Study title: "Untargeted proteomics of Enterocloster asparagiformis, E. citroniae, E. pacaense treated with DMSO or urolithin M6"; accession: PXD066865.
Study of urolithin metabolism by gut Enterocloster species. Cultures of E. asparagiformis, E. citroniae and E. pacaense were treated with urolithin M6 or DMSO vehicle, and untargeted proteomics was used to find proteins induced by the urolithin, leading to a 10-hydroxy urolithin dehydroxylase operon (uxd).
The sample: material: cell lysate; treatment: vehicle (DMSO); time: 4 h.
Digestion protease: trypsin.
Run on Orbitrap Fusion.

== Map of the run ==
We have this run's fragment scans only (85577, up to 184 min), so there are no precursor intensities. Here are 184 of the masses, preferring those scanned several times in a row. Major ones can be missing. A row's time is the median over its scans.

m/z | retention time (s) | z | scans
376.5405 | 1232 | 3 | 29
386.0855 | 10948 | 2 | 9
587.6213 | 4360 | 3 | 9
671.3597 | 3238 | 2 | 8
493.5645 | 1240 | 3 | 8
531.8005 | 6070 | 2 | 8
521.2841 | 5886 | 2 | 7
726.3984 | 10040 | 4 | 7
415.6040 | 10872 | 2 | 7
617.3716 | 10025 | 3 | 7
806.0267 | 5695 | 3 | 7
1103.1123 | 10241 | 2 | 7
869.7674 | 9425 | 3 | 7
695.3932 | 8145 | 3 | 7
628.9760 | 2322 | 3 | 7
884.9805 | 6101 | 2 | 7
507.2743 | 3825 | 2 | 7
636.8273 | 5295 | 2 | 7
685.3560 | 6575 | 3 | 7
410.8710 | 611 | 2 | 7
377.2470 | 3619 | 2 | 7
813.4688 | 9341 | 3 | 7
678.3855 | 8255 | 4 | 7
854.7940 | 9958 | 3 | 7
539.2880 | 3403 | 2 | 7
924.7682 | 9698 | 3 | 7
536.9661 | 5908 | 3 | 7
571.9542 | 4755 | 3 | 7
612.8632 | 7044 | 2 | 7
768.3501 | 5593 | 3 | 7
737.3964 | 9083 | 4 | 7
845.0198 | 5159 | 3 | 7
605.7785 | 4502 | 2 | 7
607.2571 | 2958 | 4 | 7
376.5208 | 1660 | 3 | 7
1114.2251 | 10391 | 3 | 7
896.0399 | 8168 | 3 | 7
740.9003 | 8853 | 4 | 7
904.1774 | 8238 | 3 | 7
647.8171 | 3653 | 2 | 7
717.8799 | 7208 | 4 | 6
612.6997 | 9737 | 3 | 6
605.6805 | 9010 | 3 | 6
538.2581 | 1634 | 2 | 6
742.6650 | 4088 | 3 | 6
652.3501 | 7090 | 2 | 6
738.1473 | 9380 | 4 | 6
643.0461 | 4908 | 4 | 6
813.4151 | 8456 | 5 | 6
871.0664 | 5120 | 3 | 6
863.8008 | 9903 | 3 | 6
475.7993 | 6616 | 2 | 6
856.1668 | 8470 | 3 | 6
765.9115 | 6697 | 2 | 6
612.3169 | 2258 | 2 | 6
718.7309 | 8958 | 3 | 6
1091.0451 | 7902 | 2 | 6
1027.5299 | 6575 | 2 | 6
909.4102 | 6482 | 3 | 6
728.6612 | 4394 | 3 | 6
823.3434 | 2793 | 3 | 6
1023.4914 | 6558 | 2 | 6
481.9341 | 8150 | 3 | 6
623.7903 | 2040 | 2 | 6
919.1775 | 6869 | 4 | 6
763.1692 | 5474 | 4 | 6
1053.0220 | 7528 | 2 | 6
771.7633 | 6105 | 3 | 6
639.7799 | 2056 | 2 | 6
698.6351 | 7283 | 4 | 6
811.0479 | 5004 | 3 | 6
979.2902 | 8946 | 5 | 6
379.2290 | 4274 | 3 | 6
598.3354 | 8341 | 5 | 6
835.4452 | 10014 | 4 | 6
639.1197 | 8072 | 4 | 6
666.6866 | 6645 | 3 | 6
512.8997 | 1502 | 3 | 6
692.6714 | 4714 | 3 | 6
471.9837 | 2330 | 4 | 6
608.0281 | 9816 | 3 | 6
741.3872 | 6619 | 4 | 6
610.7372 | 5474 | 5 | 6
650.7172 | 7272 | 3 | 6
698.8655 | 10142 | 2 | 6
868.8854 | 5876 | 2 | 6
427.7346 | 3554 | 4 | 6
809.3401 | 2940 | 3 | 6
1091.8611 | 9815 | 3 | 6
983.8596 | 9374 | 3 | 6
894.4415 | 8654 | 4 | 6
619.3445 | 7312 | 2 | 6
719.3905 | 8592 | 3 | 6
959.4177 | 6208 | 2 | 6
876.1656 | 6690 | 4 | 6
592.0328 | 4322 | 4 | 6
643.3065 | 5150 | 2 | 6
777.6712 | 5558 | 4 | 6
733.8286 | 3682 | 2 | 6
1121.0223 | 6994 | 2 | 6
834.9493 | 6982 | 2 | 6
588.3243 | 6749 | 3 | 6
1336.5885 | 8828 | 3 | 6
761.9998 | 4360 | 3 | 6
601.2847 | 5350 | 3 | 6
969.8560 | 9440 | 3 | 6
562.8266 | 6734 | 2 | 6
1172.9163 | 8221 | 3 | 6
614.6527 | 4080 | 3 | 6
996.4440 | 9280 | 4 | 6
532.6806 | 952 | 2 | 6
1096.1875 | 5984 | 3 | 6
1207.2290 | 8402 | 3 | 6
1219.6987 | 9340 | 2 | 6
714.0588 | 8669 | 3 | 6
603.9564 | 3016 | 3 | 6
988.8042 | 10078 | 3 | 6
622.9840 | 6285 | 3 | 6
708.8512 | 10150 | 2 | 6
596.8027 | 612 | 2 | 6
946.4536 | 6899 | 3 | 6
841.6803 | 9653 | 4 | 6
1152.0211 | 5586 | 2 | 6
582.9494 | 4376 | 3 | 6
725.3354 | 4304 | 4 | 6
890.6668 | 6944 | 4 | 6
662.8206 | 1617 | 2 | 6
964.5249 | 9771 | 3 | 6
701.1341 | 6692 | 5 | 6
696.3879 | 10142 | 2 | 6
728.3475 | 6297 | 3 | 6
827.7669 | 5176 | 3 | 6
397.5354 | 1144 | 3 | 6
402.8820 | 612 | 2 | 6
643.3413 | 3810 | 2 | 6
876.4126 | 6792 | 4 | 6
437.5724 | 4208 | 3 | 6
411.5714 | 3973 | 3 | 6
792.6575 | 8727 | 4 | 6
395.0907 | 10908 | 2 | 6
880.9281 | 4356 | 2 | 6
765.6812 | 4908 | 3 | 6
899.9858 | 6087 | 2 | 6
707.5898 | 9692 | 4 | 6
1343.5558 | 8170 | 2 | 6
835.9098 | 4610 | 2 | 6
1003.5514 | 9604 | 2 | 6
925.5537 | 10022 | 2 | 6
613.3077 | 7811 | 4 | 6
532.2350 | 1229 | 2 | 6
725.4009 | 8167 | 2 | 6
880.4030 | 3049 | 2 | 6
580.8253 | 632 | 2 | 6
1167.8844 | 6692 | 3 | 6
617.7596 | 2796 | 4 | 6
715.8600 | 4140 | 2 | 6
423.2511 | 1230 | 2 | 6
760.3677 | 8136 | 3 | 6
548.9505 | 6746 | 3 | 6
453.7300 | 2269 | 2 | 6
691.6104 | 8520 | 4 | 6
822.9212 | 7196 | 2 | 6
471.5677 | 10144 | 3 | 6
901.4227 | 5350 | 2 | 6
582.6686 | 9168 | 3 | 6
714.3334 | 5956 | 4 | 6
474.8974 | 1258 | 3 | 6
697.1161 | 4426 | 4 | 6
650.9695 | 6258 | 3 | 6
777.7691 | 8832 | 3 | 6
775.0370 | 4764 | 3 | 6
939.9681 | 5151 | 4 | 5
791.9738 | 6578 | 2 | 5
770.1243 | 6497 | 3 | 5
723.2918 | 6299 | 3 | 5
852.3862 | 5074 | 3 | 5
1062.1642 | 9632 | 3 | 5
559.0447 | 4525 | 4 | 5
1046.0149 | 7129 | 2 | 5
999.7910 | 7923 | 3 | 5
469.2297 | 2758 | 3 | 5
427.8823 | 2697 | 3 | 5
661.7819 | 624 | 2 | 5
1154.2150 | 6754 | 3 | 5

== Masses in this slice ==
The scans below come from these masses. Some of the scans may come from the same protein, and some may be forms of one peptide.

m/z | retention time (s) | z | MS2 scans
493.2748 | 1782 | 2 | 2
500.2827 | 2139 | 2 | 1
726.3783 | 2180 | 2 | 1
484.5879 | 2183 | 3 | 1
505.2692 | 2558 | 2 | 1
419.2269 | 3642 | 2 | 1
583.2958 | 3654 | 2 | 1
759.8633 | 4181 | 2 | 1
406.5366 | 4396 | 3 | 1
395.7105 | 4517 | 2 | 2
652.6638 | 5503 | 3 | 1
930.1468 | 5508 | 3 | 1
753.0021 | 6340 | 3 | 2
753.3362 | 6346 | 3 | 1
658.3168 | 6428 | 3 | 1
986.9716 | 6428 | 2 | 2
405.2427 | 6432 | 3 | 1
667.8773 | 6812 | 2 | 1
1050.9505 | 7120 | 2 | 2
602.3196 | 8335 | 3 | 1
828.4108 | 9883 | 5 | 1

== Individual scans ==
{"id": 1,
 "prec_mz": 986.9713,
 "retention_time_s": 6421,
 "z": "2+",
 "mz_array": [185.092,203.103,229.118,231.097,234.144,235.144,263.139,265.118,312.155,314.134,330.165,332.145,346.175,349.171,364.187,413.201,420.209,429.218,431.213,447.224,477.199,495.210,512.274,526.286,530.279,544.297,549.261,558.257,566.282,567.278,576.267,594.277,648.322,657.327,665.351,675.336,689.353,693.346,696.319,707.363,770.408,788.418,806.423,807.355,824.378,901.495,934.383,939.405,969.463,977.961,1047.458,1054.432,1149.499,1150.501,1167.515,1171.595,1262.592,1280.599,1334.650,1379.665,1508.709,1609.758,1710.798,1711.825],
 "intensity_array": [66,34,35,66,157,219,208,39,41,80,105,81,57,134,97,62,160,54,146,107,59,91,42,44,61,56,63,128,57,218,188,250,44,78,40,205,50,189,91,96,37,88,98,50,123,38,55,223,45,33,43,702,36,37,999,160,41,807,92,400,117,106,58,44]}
Ranked matches:
* VYTTEVILDDQEFADSK (confidence 0.99)
Annotation:
* 185.09 = int. TT-H2O
* 203.10 = int. TT
* 229.12 = int. EV
* 231.10 = int. TE
* 234.14 = y2
* 235.14 = a2
* 263.14 = b2
* 265.12 = int. YT
* 312.16 = int. TEV-H2O
* 330.17 = int. TEV
* 332.15 = y3-NH3
* 346.18 = b3-H2O
* 349.17 = y3
* 364.19 = b3
* 420.21 = y4
* 431.21 = int. TTEV
* 447.22 = b4-H2O
* 495.21 = int. YTTE
* 549.26 = y5-H2O
* 566.28 = a5
* 567.28 = y5
* 576.27 = b5-H2O
* 594.28 = b5
* 665.35 = a6
* 675.34 = b6-H2O
* 693.35 = b6
* 696.32 = y6
* 788.42 = b7-H2O
* 806.42 = b7
* 807.36 = y7-NH3
* 824.38 = y7
* 901.50 = b8-H2O
* 939.41 = y8
* 977.96 = p-H2O++
* 1054.43 = y9
* 1149.50 = y10-H2O
* 1150.50 = y10-H2O isotope
* 1167.52 = y10
* 1262.59 = y11-H2O
* 1280.60 = y11
* 1379.67 = y12
* 1508.71 = y13
* 1609.76 = y14
* 1710.80 = y15

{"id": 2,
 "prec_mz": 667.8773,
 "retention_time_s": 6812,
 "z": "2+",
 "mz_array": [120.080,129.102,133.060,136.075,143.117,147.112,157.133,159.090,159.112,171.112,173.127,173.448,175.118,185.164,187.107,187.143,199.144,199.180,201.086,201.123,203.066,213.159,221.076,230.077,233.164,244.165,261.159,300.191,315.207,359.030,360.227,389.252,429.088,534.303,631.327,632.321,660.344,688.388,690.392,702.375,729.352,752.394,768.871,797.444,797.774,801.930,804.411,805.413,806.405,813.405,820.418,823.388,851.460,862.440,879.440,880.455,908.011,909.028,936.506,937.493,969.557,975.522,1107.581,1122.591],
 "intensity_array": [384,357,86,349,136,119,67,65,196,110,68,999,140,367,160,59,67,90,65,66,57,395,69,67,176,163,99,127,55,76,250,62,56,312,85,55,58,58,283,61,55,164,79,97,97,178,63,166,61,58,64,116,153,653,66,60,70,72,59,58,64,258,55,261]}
Ranked matches:
* VIFLGDGVPVYR (confidence 0.99)
Annotation:
* 120.08 = Imm-F
* 136.08 = Imm-Y
* 143.12 = int. LG-CO
* 171.11 = int. LG
* 175.12 = y1
* 185.16 = a2
* 213.16 = b2
* 230.08 = int. GDG
* 233.16 = int. IF-CO
* 261.16 = int. IF
* 360.23 = b3
* 534.30 = y4
* 690.39 = y6
* 702.38 = b7
* 805.41 = y7
* 862.44 = y8
* 975.52 = y9
* 1122.59 = y10

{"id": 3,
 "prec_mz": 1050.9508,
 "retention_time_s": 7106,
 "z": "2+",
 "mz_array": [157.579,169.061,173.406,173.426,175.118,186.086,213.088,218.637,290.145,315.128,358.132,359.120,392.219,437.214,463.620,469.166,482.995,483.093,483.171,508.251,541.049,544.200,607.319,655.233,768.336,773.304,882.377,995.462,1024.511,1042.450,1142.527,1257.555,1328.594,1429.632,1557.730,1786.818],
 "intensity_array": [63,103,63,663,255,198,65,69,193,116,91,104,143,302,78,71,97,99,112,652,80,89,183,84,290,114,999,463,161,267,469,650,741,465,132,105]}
Ranked matches:
* GQEGGDQTADFINC[+58.0055]VAFDR (confidence 0.90)
Annotation:
* 169.06 = b2-NH3
* 175.12 = y1
* 186.09 = b2
* 290.15 = y2
* 315.13 = b3
* 358.13 = int. GGDQ
* 359.12 = int. EGGD
* 437.21 = y3
* 508.25 = y4
* 544.20 = b6
* 607.32 = y5
* 655.23 = b7-NH3
* 768.34 = y6
* 773.30 = b8
* 882.38 = y7
* 995.46 = y8
* 1142.53 = y9
* 1257.56 = y10
* 1328.59 = y11
* 1429.63 = y12

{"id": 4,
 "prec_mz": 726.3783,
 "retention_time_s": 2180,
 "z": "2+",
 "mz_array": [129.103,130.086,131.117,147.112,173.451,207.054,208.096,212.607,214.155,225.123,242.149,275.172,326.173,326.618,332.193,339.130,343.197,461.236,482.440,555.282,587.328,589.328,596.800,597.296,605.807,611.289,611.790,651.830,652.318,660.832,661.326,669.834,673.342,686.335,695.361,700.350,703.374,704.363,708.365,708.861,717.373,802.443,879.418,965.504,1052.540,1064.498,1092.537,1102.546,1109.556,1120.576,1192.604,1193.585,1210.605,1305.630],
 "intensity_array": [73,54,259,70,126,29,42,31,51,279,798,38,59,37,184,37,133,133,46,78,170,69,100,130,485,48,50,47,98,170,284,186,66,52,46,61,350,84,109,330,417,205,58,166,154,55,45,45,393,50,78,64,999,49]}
Ranked matches:
* LQTGSYVNKEGQK (confidence 0.99)
Annotation:
* 129.10 = y1-H2O
* 130.09 = y1-NH3
* 147.11 = y1
* 214.16 = a2
* 225.12 = b2-NH3
* 242.15 = b2
* 275.17 = y2
* 326.17 = b3-NH3
* 332.19 = y3
* 343.20 = b3
* 461.24 = y4
* 555.28 = y10++
* 589.33 = y5
* 596.80 = y11-H2O++
* 597.30 = y11-NH3++
* 605.81 = y11++
* 660.83 = y12-H2O++
* 661.33 = y12-NH3++
* 669.83 = y12++
* 703.37 = y6
* 717.37 = p-H2O++
* 802.44 = y7
* 965.50 = y8
* 1052.54 = y9
* 1092.54 = y10-NH3
* 1102.55 = b10-H2O
* 1109.56 = y10
* 1192.60 = y11-H2O
* 1193.59 = y11-NH3
* 1210.61 = y11
* 1305.63 = b12

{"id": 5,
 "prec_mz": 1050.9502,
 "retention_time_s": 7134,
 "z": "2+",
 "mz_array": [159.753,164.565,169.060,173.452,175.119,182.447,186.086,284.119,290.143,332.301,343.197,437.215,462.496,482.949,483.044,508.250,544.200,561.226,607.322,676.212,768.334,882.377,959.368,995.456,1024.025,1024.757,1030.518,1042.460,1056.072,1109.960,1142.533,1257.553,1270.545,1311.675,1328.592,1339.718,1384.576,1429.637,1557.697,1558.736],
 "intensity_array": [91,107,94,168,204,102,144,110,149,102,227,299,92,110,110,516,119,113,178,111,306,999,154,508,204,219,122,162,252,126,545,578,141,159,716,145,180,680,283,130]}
Same precursor as scan 3 and at about the same time. Recurring here: scan 3's y5, y6, y7, y8, y9, y10, y11 and y12.
Ranked matches:
* GQEGGDQTADFINC[+58.0055]VAFDR (confidence 0.90)
Annotation:
* 169.06 = b2-NH3
* 175.12 = y1
* 186.09 = b2
* 290.14 = y2
* 437.22 = y3
* 508.25 = y4
* 544.20 = b6
* 607.32 = y5
* 768.33 = y6
* 882.38 = y7
* 959.37 = b10
* 995.46 = y8
* 1142.53 = y9
* 1257.55 = y10
* 1328.59 = y11
* 1429.64 = y12
* 1557.70 = y13

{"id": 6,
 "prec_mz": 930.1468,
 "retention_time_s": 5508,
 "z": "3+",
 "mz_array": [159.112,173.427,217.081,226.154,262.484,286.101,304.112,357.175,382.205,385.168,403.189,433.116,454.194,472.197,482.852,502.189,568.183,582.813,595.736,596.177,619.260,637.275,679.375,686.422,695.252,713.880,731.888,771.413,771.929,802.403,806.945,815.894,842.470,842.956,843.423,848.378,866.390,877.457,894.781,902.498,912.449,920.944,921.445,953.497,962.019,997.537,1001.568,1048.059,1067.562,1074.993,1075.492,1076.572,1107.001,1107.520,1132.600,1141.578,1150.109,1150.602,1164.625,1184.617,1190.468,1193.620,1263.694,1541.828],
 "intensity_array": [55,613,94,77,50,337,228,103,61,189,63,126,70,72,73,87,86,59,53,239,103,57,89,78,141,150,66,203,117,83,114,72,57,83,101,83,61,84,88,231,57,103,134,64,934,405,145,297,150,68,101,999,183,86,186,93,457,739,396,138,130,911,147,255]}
Ranked matches:
* TDSVSFGTAPAAAAPSPKPVYSVAQVNR (confidence 0.99)
Annotation:
* 217.08 = b2
* 226.15 = int. PK
* 286.10 = b3-H2O
* 304.11 = b3
* 382.21 = int. PAAAA
* 385.17 = b4-H2O
* 472.20 = b5-H2O
* 619.26 = b6-H2O
* 637.28 = b6
* 679.38 = y12++
* 713.88 = y13-H2O++
* 771.41 = y14++
* 806.95 = y15++
* 842.47 = y16++
* 848.38 = b9-H2O
* 866.39 = b9
* 953.50 = y19-NH3++
* 962.02 = y19++
* 997.54 = y20++
* 1048.06 = y21++
* 1067.56 = y22-H2O++
* 1076.57 = y22++
* 1132.60 = y10
* 1141.58 = y23-NH3++
* 1150.11 = y23++
* 1150.60 = y23++ isotope
* 1184.62 = y24-H2O++
* 1193.62 = y24++
* 1541.83 = y14

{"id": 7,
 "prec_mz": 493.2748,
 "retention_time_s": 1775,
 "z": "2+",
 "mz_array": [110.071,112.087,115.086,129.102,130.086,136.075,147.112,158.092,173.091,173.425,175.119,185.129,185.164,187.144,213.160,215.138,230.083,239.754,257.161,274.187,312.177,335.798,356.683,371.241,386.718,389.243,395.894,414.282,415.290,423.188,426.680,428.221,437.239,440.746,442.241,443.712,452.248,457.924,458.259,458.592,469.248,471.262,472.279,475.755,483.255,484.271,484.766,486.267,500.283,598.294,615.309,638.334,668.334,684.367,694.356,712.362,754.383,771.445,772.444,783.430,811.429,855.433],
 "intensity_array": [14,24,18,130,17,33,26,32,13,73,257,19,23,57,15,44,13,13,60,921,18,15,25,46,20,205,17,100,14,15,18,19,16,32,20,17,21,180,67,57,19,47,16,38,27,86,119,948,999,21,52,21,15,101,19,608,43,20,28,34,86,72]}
Ranked matches:
* LTRDPEVR (confidence 0.99)
Annotation:
* 112.09 = Imm-R-NH3
* 158.09 = y1-NH3
* 175.12 = y1
* 187.14 = a2
* 215.14 = b2
* 257.16 = y2-NH3
* 274.19 = y2
* 356.68 = b6++
* 371.24 = b3
* 428.22 = y7-NH3++
* 483.26 = y4-NH3
* 484.27 = p-H2O++
* 484.77 = p-NH3++
* 486.27 = b4
* 500.28 = y4
* 615.31 = y5
* 684.37 = a6
* 694.36 = b6-H2O
* 712.36 = b6
* 754.38 = y6-NH3
* 783.43 = a7
* 811.43 = b7
* 855.43 = y7-NH3

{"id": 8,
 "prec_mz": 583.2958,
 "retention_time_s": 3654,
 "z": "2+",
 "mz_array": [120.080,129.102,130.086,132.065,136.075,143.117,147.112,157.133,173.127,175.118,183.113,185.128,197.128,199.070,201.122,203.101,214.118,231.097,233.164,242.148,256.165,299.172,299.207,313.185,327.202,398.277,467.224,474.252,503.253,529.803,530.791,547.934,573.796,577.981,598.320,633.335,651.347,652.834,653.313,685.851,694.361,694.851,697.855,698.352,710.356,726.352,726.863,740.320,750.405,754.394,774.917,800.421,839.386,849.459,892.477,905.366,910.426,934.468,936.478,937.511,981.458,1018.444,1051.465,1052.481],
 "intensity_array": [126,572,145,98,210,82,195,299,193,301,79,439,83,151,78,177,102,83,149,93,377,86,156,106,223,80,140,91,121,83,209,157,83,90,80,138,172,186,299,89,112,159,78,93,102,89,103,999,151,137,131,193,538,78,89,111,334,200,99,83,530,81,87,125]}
Ranked matches:
* LAAAVSADYER (confidence 0.99)
Annotation:
* 136.08 = Imm-Y
* 157.13 = a2
* 175.12 = y1
* 185.13 = b2
* 214.12 = int. AAA
* 242.15 = int. AAV
* 256.17 = b3
* 299.21 = a4
* 313.19 = int. AAAV
* 327.20 = b4
* 467.22 = y3
* 740.32 = y6
* 839.39 = y7
* 910.43 = y8
* 981.46 = y9

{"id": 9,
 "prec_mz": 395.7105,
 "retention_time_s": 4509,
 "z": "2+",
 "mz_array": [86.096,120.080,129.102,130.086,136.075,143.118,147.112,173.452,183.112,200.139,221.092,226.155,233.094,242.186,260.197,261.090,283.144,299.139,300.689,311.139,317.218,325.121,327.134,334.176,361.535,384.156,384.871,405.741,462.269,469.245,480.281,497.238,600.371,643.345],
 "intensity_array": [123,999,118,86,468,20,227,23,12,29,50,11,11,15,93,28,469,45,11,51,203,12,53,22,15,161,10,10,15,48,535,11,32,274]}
Ranked matches:
* MENVGLK (confidence 0.70)
Annotation:
* 86.10 = Imm-L/I
* 129.10 = y1-H2O
* 130.09 = y1-NH3
* 147.11 = y1
* 233.09 = a2
* 242.19 = y2-H2O
* 260.20 = y2
* 261.09 = b2
* 317.22 = y3

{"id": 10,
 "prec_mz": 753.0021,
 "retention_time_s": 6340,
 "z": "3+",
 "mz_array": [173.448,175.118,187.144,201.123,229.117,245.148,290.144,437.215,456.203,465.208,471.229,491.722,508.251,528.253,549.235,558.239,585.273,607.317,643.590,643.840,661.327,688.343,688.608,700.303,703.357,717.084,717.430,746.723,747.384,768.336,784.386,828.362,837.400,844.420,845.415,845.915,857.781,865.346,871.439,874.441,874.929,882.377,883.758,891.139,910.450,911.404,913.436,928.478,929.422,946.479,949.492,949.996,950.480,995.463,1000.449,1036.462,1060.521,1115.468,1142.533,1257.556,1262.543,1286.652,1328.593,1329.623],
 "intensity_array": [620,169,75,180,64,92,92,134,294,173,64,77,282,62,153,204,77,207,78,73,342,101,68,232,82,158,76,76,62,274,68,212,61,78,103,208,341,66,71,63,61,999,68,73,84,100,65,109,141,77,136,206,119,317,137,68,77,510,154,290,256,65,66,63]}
Compared with scan 3, the neutral mass is about 156.10 Da heavier. The peaks in common include scan 3's y4, y5, y6, y7, y8, y9, y10 and y11. Shifted by that mass: that scan's b3 to 471.23 (b4 here), b6 to 700.30 (b7 here).
Ranked matches:
* RGQEGGDQTADFINC[+58.0055]VAFDR (confidence 0.90)
Annotation:
* 175.12 = y1
* 290.14 = y2
* 437.22 = y3
* 456.20 = b9-H2O++
* 465.21 = b9++
* 471.23 = b4
* 491.72 = b10-H2O++
* 508.25 = y4
* 528.25 = b5
* 549.24 = b11-H2O++
* 558.24 = b11++
* 585.27 = b6
* 607.32 = y5
* 700.30 = b7
* 768.34 = y6
* 828.36 = b8
* 865.35 = y7-NH3
* 882.38 = y7
* 911.40 = b9-H2O
* 995.46 = y8
* 1000.45 = b10
* 1115.47 = b11
* 1142.53 = y9
* 1257.56 = y10
* 1262.54 = b12
* 1328.59 = y11

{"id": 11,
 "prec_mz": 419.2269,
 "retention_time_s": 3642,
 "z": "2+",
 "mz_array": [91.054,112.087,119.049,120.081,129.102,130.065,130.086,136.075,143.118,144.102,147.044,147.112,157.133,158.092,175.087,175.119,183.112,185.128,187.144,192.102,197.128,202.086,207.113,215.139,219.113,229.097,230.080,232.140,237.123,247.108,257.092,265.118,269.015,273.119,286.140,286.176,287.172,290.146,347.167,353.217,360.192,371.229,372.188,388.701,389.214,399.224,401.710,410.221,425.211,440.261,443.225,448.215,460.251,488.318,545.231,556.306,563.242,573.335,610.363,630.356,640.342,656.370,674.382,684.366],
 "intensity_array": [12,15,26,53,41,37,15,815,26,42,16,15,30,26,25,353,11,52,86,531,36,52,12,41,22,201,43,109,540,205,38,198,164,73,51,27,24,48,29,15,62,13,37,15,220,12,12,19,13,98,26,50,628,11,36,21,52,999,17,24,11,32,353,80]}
Ranked matches:
* YTLAVDR (confidence 0.99)
Annotation:
* 112.09 = Imm-R-NH3
* 136.08 = Imm-Y
* 157.13 = int. LA-CO
* 158.09 = y1-NH3
* 175.12 = y1
* 185.13 = int. LA
* 187.14 = int. TL-CO
* 197.13 = int. TL-H2O
* 215.14 = int. TL
* 237.12 = a2
* 247.11 = b2-H2O
* 265.12 = b2
* 273.12 = y2-NH3
* 286.14 = int. AVD
* 286.18 = int. TLA
* 287.17 = y5++
* 290.15 = y2
* 360.19 = b3-H2O
* 372.19 = y3-NH3
* 389.21 = y3
* 399.22 = int. LAVD
* 410.22 = p-H2O++
* 443.23 = y4-NH3
* 460.25 = y4
* 556.31 = y5-NH3
* 573.34 = y5
* 656.37 = y6-H2O
* 674.38 = y6

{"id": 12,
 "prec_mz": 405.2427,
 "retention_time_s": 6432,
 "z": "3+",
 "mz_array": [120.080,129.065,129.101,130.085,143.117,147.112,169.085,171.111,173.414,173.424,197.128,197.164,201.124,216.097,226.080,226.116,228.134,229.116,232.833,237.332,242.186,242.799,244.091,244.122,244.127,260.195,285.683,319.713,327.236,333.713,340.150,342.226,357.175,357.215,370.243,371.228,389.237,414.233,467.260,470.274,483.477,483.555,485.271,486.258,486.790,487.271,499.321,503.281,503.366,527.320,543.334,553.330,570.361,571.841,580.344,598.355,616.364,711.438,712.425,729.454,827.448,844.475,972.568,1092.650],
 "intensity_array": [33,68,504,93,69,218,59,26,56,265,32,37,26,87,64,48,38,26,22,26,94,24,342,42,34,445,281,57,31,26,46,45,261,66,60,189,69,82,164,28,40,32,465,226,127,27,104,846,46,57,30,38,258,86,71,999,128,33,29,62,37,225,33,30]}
Ranked matches:
* KQIVELINEK (confidence 0.50)
* KQIVELNIEK (confidence 0.10)
The order of two neighbouring residues is in doubt.
Annotation, taking the likeliest candidate:
* 120.08 = b2-H2O++
* 129.10 = y1-H2O
* 130.09 = y1-NH3
* 147.11 = y1
* 201.12 = int. VE-CO
* 216.10 = int. NE-CO
* 226.08 = int. NE-H2O
* 228.13 = int. IN
* 229.12 = int. VE
* 244.09 = int. NE
* 357.18 = int. INE
* 370.24 = b3
* 470.27 = y8-H2O++
* 485.27 = y4-H2O
* 486.26 = y4-NH3
* 503.28 = y4
* 570.36 = a5
* 580.34 = b5-H2O
* 598.36 = b5
* 616.36 = y5
* 711.44 = b6
* 827.45 = y7-NH3
* 844.48 = y7

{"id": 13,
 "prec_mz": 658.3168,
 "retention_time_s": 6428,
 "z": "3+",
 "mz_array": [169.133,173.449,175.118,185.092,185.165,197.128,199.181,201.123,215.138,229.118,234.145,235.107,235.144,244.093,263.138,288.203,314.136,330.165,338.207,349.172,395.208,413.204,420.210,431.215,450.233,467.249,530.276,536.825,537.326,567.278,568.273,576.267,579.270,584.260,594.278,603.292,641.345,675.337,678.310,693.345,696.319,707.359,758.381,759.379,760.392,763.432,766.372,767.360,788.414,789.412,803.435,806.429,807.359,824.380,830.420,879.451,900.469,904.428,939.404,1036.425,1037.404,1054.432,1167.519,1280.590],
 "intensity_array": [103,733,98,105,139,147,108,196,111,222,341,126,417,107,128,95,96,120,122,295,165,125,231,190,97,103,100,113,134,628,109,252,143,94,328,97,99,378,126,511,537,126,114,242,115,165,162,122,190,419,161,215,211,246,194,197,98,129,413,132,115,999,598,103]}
Same neutral mass as scan 1, in a different charge state and at about the same time. Recurring here: that scan's y4, y5, y6, y7, y8, y9, y10 and y11.
Ranked matches:
* VYTTEVILDDQEFADSK (confidence 0.99)
Annotation:
* 201.12 = int. EV-CO
* 229.12 = int. EV
* 234.15 = y2
* 235.14 = a2
* 244.09 = int. DQ
* 263.14 = b2
* 330.17 = int. TEV
* 349.17 = y3
* 420.21 = y4
* 431.22 = int. TTEV
* 567.28 = y5
* 576.27 = b5-H2O
* 584.26 = y10++
* 594.28 = b5
* 675.34 = b6-H2O
* 678.31 = y6-H2O
* 693.35 = b6
* 696.32 = y6
* 788.41 = b7-H2O
* 806.43 = b7
* 807.36 = y7-NH3
* 824.38 = y7
* 939.40 = y8
* 1036.43 = y9-H2O
* 1037.40 = y9-NH3
* 1054.43 = y9
* 1167.52 = y10
* 1280.59 = y11

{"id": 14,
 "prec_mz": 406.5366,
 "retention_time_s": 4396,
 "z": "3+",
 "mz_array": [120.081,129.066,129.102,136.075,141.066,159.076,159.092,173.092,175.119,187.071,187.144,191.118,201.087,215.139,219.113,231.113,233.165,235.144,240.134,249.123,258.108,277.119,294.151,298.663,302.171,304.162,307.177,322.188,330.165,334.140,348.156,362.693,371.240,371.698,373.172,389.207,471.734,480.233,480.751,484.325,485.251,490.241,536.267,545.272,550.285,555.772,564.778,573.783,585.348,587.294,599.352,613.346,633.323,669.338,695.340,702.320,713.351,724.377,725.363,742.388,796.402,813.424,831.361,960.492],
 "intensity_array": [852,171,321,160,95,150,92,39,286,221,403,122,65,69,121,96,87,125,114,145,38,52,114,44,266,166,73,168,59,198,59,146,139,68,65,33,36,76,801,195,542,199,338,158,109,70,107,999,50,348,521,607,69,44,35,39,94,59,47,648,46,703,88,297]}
Ranked matches:
* AGEFAEKYFR (confidence 0.99)
Annotation:
* 120.08 = Imm-F
* 129.07 = b2
* 136.08 = Imm-Y
* 159.08 = int. GE-CO
* 173.09 = int. AE-CO
* 175.12 = y1
* 187.07 = int. GE
* 191.12 = int. FA-CO
* 201.09 = int. AE
* 219.11 = int. FA
* 249.12 = int. EF-CO
* 258.11 = b3
* 277.12 = int. EF
* 298.66 = y4-NH3++
* 307.18 = y4++
* 322.19 = y2
* 334.14 = int. GEF
* 348.16 = int. EFA
* 362.69 = y5-H2O++
* 371.70 = y5++
* 480.75 = y7++
* 485.25 = y3
* 536.27 = y8-H2O++
* 545.27 = y8++
* 564.78 = y9-H2O++
* 573.78 = y9++
* 613.35 = y4
* 724.38 = y5-H2O
* 725.36 = y5-NH3
* 742.39 = y5
* 796.40 = y6-NH3
* 813.42 = y6
* 960.49 = y7
Likely interfering peptide: FLKEDPWER (3+), giving y2 304.16, y3 490.24, y4 587.29, b5 633.32, y5 702.32, y6 831.36

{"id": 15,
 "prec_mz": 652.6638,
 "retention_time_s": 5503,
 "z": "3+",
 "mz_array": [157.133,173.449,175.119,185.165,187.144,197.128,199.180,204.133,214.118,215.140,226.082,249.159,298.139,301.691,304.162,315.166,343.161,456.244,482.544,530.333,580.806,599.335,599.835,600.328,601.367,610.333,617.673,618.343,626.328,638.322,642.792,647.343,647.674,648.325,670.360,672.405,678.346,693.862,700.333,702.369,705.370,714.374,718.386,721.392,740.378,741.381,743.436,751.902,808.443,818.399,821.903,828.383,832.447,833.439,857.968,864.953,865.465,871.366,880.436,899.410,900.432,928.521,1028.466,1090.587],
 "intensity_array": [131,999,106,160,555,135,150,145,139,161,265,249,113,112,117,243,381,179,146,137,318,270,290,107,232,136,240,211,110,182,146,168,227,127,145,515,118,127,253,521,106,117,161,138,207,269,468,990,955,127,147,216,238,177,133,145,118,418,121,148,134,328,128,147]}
Ranked matches:
* LDREADQAEGQAAALLER (confidence 0.99)
Annotation:
* 175.12 = y1
* 214.12 = int. AAA
* 304.16 = y2
* 456.24 = y9-NH3++
* 530.33 = y4
* 601.37 = y5
* 642.79 = b12++
* 672.41 = y6
* 700.33 = b6
* 743.44 = y7
* 818.40 = b16-NH3++
* 828.38 = b7
* 899.41 = b8
* 928.52 = y9
* 1028.47 = b9

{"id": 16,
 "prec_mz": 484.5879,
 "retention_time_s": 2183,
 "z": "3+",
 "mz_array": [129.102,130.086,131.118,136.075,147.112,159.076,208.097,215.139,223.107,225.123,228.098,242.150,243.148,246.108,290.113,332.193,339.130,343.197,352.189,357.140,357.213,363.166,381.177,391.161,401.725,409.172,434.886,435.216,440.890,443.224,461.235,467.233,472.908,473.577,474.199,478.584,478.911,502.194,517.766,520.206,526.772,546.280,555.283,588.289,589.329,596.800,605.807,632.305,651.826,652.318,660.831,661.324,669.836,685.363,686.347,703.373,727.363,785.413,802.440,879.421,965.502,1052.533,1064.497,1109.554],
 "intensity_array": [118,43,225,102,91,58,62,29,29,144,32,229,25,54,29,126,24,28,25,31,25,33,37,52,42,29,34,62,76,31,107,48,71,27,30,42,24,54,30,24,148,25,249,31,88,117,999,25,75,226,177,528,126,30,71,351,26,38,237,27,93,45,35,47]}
Same neutral mass as scan 4, at another charge and at about the same time. The peaks in common include scan 4's y6, y7, y8, y9, y10, y10++, y11++ and y12++.
Ranked matches:
* LQTGSYVNKEGQK (confidence 0.99)
Annotation:
* 129.10 = y1-H2O
* 130.09 = y1-NH3
* 136.08 = Imm-Y
* 147.11 = y1
* 159.08 = int. TG
* 225.12 = b2-NH3
* 228.10 = int. TGS-H2O
* 242.15 = b2
* 246.11 = int. TGS
* 332.19 = y3
* 343.20 = b3
* 352.19 = y6++
* 401.73 = y7++
* 409.17 = int. TGSY
* 443.22 = y4-H2O
* 461.24 = y4
* 478.58 = p-H2O+++
* 478.91 = p-NH3+++
* 517.77 = y9-H2O++
* 526.77 = y9++
* 546.28 = y10-H2O++
* 555.28 = y10++
* 589.33 = y5
* 596.80 = y11-H2O++
* 605.81 = y11++
* 632.31 = b6-H2O
* 660.83 = y12-H2O++
* 661.32 = y12-NH3++
* 669.84 = y12++
* 685.36 = y6-H2O
* 686.35 = y6-NH3
* 703.37 = y6
* 785.41 = y7-NH3
* 802.44 = y7
* 965.50 = y8
* 1052.53 = y9
* 1109.55 = y10

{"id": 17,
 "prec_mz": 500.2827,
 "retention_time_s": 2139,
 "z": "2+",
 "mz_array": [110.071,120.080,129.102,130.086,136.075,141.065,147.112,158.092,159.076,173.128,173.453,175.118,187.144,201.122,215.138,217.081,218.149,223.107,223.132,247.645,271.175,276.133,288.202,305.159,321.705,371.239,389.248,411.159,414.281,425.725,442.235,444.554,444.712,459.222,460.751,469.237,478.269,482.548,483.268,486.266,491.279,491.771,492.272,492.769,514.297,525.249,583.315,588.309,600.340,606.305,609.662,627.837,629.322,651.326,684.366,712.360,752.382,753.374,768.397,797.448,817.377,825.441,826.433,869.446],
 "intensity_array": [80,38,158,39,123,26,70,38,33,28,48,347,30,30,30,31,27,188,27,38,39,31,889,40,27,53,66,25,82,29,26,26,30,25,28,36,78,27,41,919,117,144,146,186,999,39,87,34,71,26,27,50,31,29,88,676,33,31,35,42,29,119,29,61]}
Ranked matches:
* LTRDPEIR (confidence 0.99)
Annotation:
* 158.09 = y1-NH3
* 175.12 = y1
* 187.14 = a2
* 215.14 = b2
* 271.18 = y2-NH3
* 288.20 = y2
* 371.24 = b3
* 469.24 = b4-NH3
* 486.27 = b4
* 491.28 = p-H2O++
* 491.77 = p-NH3++
* 492.27 = p-NH3++ isotope
* 514.30 = y4
* 583.32 = b5
* 629.32 = y5
* 684.37 = a6
* 712.36 = b6
* 768.40 = y6-NH3
* 797.45 = a7
* 825.44 = b7
* 869.45 = y7-NH3

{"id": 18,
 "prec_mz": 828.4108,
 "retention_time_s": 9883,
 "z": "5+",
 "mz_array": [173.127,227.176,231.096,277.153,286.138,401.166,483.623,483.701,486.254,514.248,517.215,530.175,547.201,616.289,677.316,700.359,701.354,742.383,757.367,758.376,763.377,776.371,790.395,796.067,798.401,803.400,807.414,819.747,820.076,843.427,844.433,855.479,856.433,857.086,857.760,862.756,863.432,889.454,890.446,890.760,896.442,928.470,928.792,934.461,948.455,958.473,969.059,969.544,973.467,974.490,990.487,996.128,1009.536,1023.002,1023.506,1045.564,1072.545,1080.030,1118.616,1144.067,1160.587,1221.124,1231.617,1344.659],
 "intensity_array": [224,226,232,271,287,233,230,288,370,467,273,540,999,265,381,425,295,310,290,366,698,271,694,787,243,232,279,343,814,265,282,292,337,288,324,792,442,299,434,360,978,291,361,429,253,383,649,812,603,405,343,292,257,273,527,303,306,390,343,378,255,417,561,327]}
Ranked matches: no reliable match

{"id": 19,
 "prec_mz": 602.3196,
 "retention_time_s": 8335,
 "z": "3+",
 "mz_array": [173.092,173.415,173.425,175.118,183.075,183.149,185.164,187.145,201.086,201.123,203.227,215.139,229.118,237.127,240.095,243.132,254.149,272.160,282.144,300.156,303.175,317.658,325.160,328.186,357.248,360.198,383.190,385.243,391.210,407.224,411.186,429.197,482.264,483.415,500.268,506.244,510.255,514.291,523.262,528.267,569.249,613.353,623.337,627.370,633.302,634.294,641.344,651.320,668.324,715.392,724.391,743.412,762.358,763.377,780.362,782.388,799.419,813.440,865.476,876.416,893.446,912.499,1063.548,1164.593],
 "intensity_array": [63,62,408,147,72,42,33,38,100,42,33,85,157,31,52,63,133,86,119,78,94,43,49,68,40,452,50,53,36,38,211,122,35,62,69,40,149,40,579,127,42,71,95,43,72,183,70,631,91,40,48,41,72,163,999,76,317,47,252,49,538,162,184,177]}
Ranked matches:
* EAVEVITGLLEQYGQR (confidence 0.99)
Annotation:
* 173.09 = a2
* 175.12 = y1
* 183.08 = b2-H2O
* 187.15 = int. IT-CO
* 201.09 = b2
* 201.12 = int. VE-CO
* 215.14 = int. IT
* 229.12 = int. VE
* 243.13 = int. LE
* 272.16 = a3
* 282.14 = b3-H2O
* 300.16 = b3
* 303.18 = y2
* 328.19 = int. VEV
* 360.20 = y3
* 385.24 = int. ITGL
* 411.19 = b4-H2O
* 429.20 = b4
* 500.27 = a5
* 510.26 = b5-H2O
* 523.26 = y4
* 528.27 = b5
* 613.35 = a6
* 623.34 = b6-H2O
* 634.29 = y5-NH3
* 641.34 = b6
* 651.32 = y5
* 724.39 = b7-H2O
* 762.36 = y6-H2O
* 780.36 = y6
* 799.42 = b8
* 876.42 = y7-NH3
* 893.45 = y7
* 912.50 = b9
* 1063.55 = y9
* 1164.59 = y10

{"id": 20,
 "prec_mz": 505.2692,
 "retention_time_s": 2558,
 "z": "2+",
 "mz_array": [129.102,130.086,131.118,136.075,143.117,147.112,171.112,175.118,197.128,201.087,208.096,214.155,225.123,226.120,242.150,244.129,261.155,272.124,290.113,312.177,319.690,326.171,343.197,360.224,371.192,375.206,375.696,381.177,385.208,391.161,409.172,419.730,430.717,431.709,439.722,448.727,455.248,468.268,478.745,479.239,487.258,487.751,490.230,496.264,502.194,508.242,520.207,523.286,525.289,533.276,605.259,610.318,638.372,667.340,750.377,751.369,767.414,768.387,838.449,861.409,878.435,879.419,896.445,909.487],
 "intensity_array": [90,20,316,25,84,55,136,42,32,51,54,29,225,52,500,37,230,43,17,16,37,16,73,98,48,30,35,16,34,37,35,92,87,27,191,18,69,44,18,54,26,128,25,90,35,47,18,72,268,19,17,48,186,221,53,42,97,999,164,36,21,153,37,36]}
Compared with scan 16, this peptide measures about 442.22 Da lighter. The peaks in common include that scan's b2, b3 and y1. Shifted by that mass: scan 16's y6 to 261.16 (y2 here), y7 to 360.22 (y3 here), y8 to 523.29 (y4 here), y9 to 610.32 (y5 here), y10 to 667.34 (y6 here).
Ranked matches:
* LQTGSYVNK (confidence 0.99)
Annotation:
* 129.10 = y1-H2O
* 130.09 = y1-NH3
* 136.08 = Imm-Y
* 147.11 = y1
* 214.16 = a2
* 225.12 = b2-NH3
* 242.15 = b2
* 244.13 = y2-NH3
* 261.16 = y2
* 326.17 = b3-NH3
* 343.20 = b3
* 360.22 = y3
* 375.70 = y7-H2O++
* 409.17 = int. TGSY
* 439.72 = y8-H2O++
* 448.73 = y8++
* 496.26 = p-H2O++
* 523.29 = y4
* 610.32 = y5
* 667.34 = y6
* 750.38 = y7-H2O
* 768.39 = y7
* 878.44 = y8-H2O
* 879.42 = y8-NH3
* 896.45 = y8
Likely interfering peptide: VAAELGGVHR (2+), giving b2 171.11, y1 175.12, y2 312.18, b4 371.19, y4 468.27, y5 525.29, y6 638.37, y7 767.41, y8 838.45, y9 909.49

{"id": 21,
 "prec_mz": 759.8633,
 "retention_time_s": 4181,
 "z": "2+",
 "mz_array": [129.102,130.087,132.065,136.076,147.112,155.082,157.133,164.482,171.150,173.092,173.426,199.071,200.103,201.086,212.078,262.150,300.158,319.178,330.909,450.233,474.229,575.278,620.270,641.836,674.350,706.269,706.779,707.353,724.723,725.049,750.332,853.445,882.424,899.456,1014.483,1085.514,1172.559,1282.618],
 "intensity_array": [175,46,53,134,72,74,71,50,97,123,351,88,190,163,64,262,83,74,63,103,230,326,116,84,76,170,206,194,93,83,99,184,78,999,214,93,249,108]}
Ranked matches:
* GAAFSADPQVTPDSR (confidence 0.99)
Annotation:
* 200.10 = b3
* 262.15 = y2
* 450.23 = y8++
* 474.23 = y4
* 575.28 = y5
* 620.27 = b7
* 674.35 = y6
* 882.42 = y8-NH3
* 899.46 = y8
* 1014.48 = y9
* 1085.51 = y10
* 1172.56 = y11

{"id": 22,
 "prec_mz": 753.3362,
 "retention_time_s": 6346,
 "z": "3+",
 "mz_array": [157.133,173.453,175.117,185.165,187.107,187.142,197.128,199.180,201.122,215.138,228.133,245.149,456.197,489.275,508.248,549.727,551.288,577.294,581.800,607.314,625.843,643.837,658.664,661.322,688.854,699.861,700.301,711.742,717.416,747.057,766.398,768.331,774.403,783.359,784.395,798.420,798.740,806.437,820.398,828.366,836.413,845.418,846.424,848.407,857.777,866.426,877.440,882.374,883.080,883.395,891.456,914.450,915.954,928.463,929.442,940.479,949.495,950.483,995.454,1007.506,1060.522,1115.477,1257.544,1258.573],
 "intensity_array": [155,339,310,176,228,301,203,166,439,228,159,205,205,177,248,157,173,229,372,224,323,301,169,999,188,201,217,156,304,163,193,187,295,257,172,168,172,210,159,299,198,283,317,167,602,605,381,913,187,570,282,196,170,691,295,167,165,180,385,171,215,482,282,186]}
Ranked matches:
* RGQEGGDQTADFINC[+58.0055]VAFDR isolated at M+1 (confidence 0.90)
Annotation:
* 175.12 = y1
* 456.20 = b9-H2O++
* 508.25 = y4
* 549.73 = b11-NH3++
* 607.31 = y5
* 700.30 = b7
* 768.33 = y6
* 828.37 = b8
* 882.37 = y7
* 995.45 = y8
* 1115.48 = b11
* 1257.54 = y10

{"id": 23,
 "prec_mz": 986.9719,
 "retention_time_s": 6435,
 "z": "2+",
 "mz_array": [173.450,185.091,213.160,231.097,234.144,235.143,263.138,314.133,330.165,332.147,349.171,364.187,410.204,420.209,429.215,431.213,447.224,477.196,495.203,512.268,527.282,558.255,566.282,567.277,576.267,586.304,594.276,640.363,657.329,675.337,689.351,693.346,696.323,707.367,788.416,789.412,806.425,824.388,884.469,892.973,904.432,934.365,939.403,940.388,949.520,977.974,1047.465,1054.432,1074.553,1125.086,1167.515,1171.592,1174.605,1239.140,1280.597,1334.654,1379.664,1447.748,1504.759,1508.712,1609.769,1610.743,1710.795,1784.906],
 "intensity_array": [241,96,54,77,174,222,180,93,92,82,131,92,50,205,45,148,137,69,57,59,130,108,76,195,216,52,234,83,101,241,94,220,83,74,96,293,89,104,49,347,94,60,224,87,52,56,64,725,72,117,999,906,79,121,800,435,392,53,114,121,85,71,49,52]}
The same neutral mass as scan 13, at another charge and at about the same time. The peaks in common include scan 13's y4, y5, y6, y7, y8, y9, y10 and y11.
Ranked matches:
* VYTTEVILDDQEFADSK (confidence 0.99)
Annotation:
* 213.16 = int. VI
* 231.10 = int. TE
* 234.14 = y2
* 235.14 = a2
* 263.14 = b2
* 330.17 = int. TEV
* 332.15 = y3-NH3
* 349.17 = y3
* 364.19 = b3
* 420.21 = y4
* 431.21 = int. TTEV
* 447.22 = b4-H2O
* 566.28 = a5
* 567.28 = y5
* 576.27 = b5-H2O
* 594.28 = b5
* 675.34 = b6-H2O
* 693.35 = b6
* 696.32 = y6
* 788.42 = b7-H2O
* 806.43 = b7
* 824.39 = y7
* 939.40 = y8
* 977.97 = p-H2O++
* 1054.43 = y9
* 1167.52 = y10
* 1280.60 = y11
* 1379.66 = y12
* 1508.71 = y13
* 1609.77 = y14
* 1710.80 = y15

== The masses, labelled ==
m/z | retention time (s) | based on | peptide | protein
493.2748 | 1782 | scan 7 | LTRDPEVR | a variant or close relative of ssb
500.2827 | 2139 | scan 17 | LTRDPEIR | ssb
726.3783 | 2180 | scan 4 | LQTGSYVNKEGQK | ssb
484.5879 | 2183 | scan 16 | LQTGSYVNKEGQK | ssb
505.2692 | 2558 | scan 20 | LQTGSYVNK | ssb
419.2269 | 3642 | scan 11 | YTLAVDR | ssb
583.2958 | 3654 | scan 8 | LAAAVSADYER | Dipeptidase (C0CZ74)
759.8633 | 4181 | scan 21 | GAAFSADPQVTPDSR | DnaD domain protein (C0CZ16)
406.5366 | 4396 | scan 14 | AGEFAEKYFR | ssb
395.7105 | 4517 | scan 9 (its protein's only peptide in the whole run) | MENVGLK (uncertain) | ABC transporter substrate-binding protein (A0AA41FHB4), if the peptide is right (rests on one peptide)
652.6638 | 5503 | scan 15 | LDREADQAEGQAAALLER | Dipeptidase (C0CZ74)
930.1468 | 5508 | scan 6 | TDSVSFGTAPAAAAPSPKPVYSVAQVNR | DnaD domain protein (C0CZ16)
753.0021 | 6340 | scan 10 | RGQEGGDQTADFINC[+58.0055]VAFDR | ssb
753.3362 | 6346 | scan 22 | RGQEGGDQTADFINC[+58.0055]VAFDR isolated at M+1 | ssb
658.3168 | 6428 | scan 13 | VYTTEVILDDQEFADSK | ssb
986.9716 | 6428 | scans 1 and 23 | VYTTEVILDDQEFADSK | ssb
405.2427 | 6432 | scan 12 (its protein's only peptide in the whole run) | KQIVELINEK (only a guess) | Transcriptional regulator, DeoR family (C0D6J5), if the peptide is right (rests on one peptide)
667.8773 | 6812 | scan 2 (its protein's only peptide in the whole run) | VIFLGDGVPVYR | tsaB (rests on one peptide)
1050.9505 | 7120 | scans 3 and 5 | GQEGGDQTADFINC[+58.0055]VAFDR | ssb
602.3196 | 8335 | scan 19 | EAVEVITGLLEQYGQR | Dipeptidase (C0CZ74)
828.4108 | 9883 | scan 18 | unlabelled | -

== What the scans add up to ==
- Scans 1, 3, 4, 5, 7, 10, 11, 13, 14, 16, 17, 20, 22 and 23: 9 peptides of Single-stranded DNA-binding protein (ssb, A0AA41K741, Enterocloster citroniae) or of its close relatives.
- Scans 6 and 21: 2 peptides of DnaD domain protein (CLOSTASPAR_02243, C0CZ16, [Clostridium] asparagiforme). These scans cover residues 113-127 and 177-204 of its 436 residues.
- Scans 8, 15 and 19: 3 peptides of Dipeptidase (CLOSTASPAR_02300, C0CZ74, [Clostridium] asparagiforme). These scans cover residues 103-118, 332-342 and 358-375 of its 384 residues.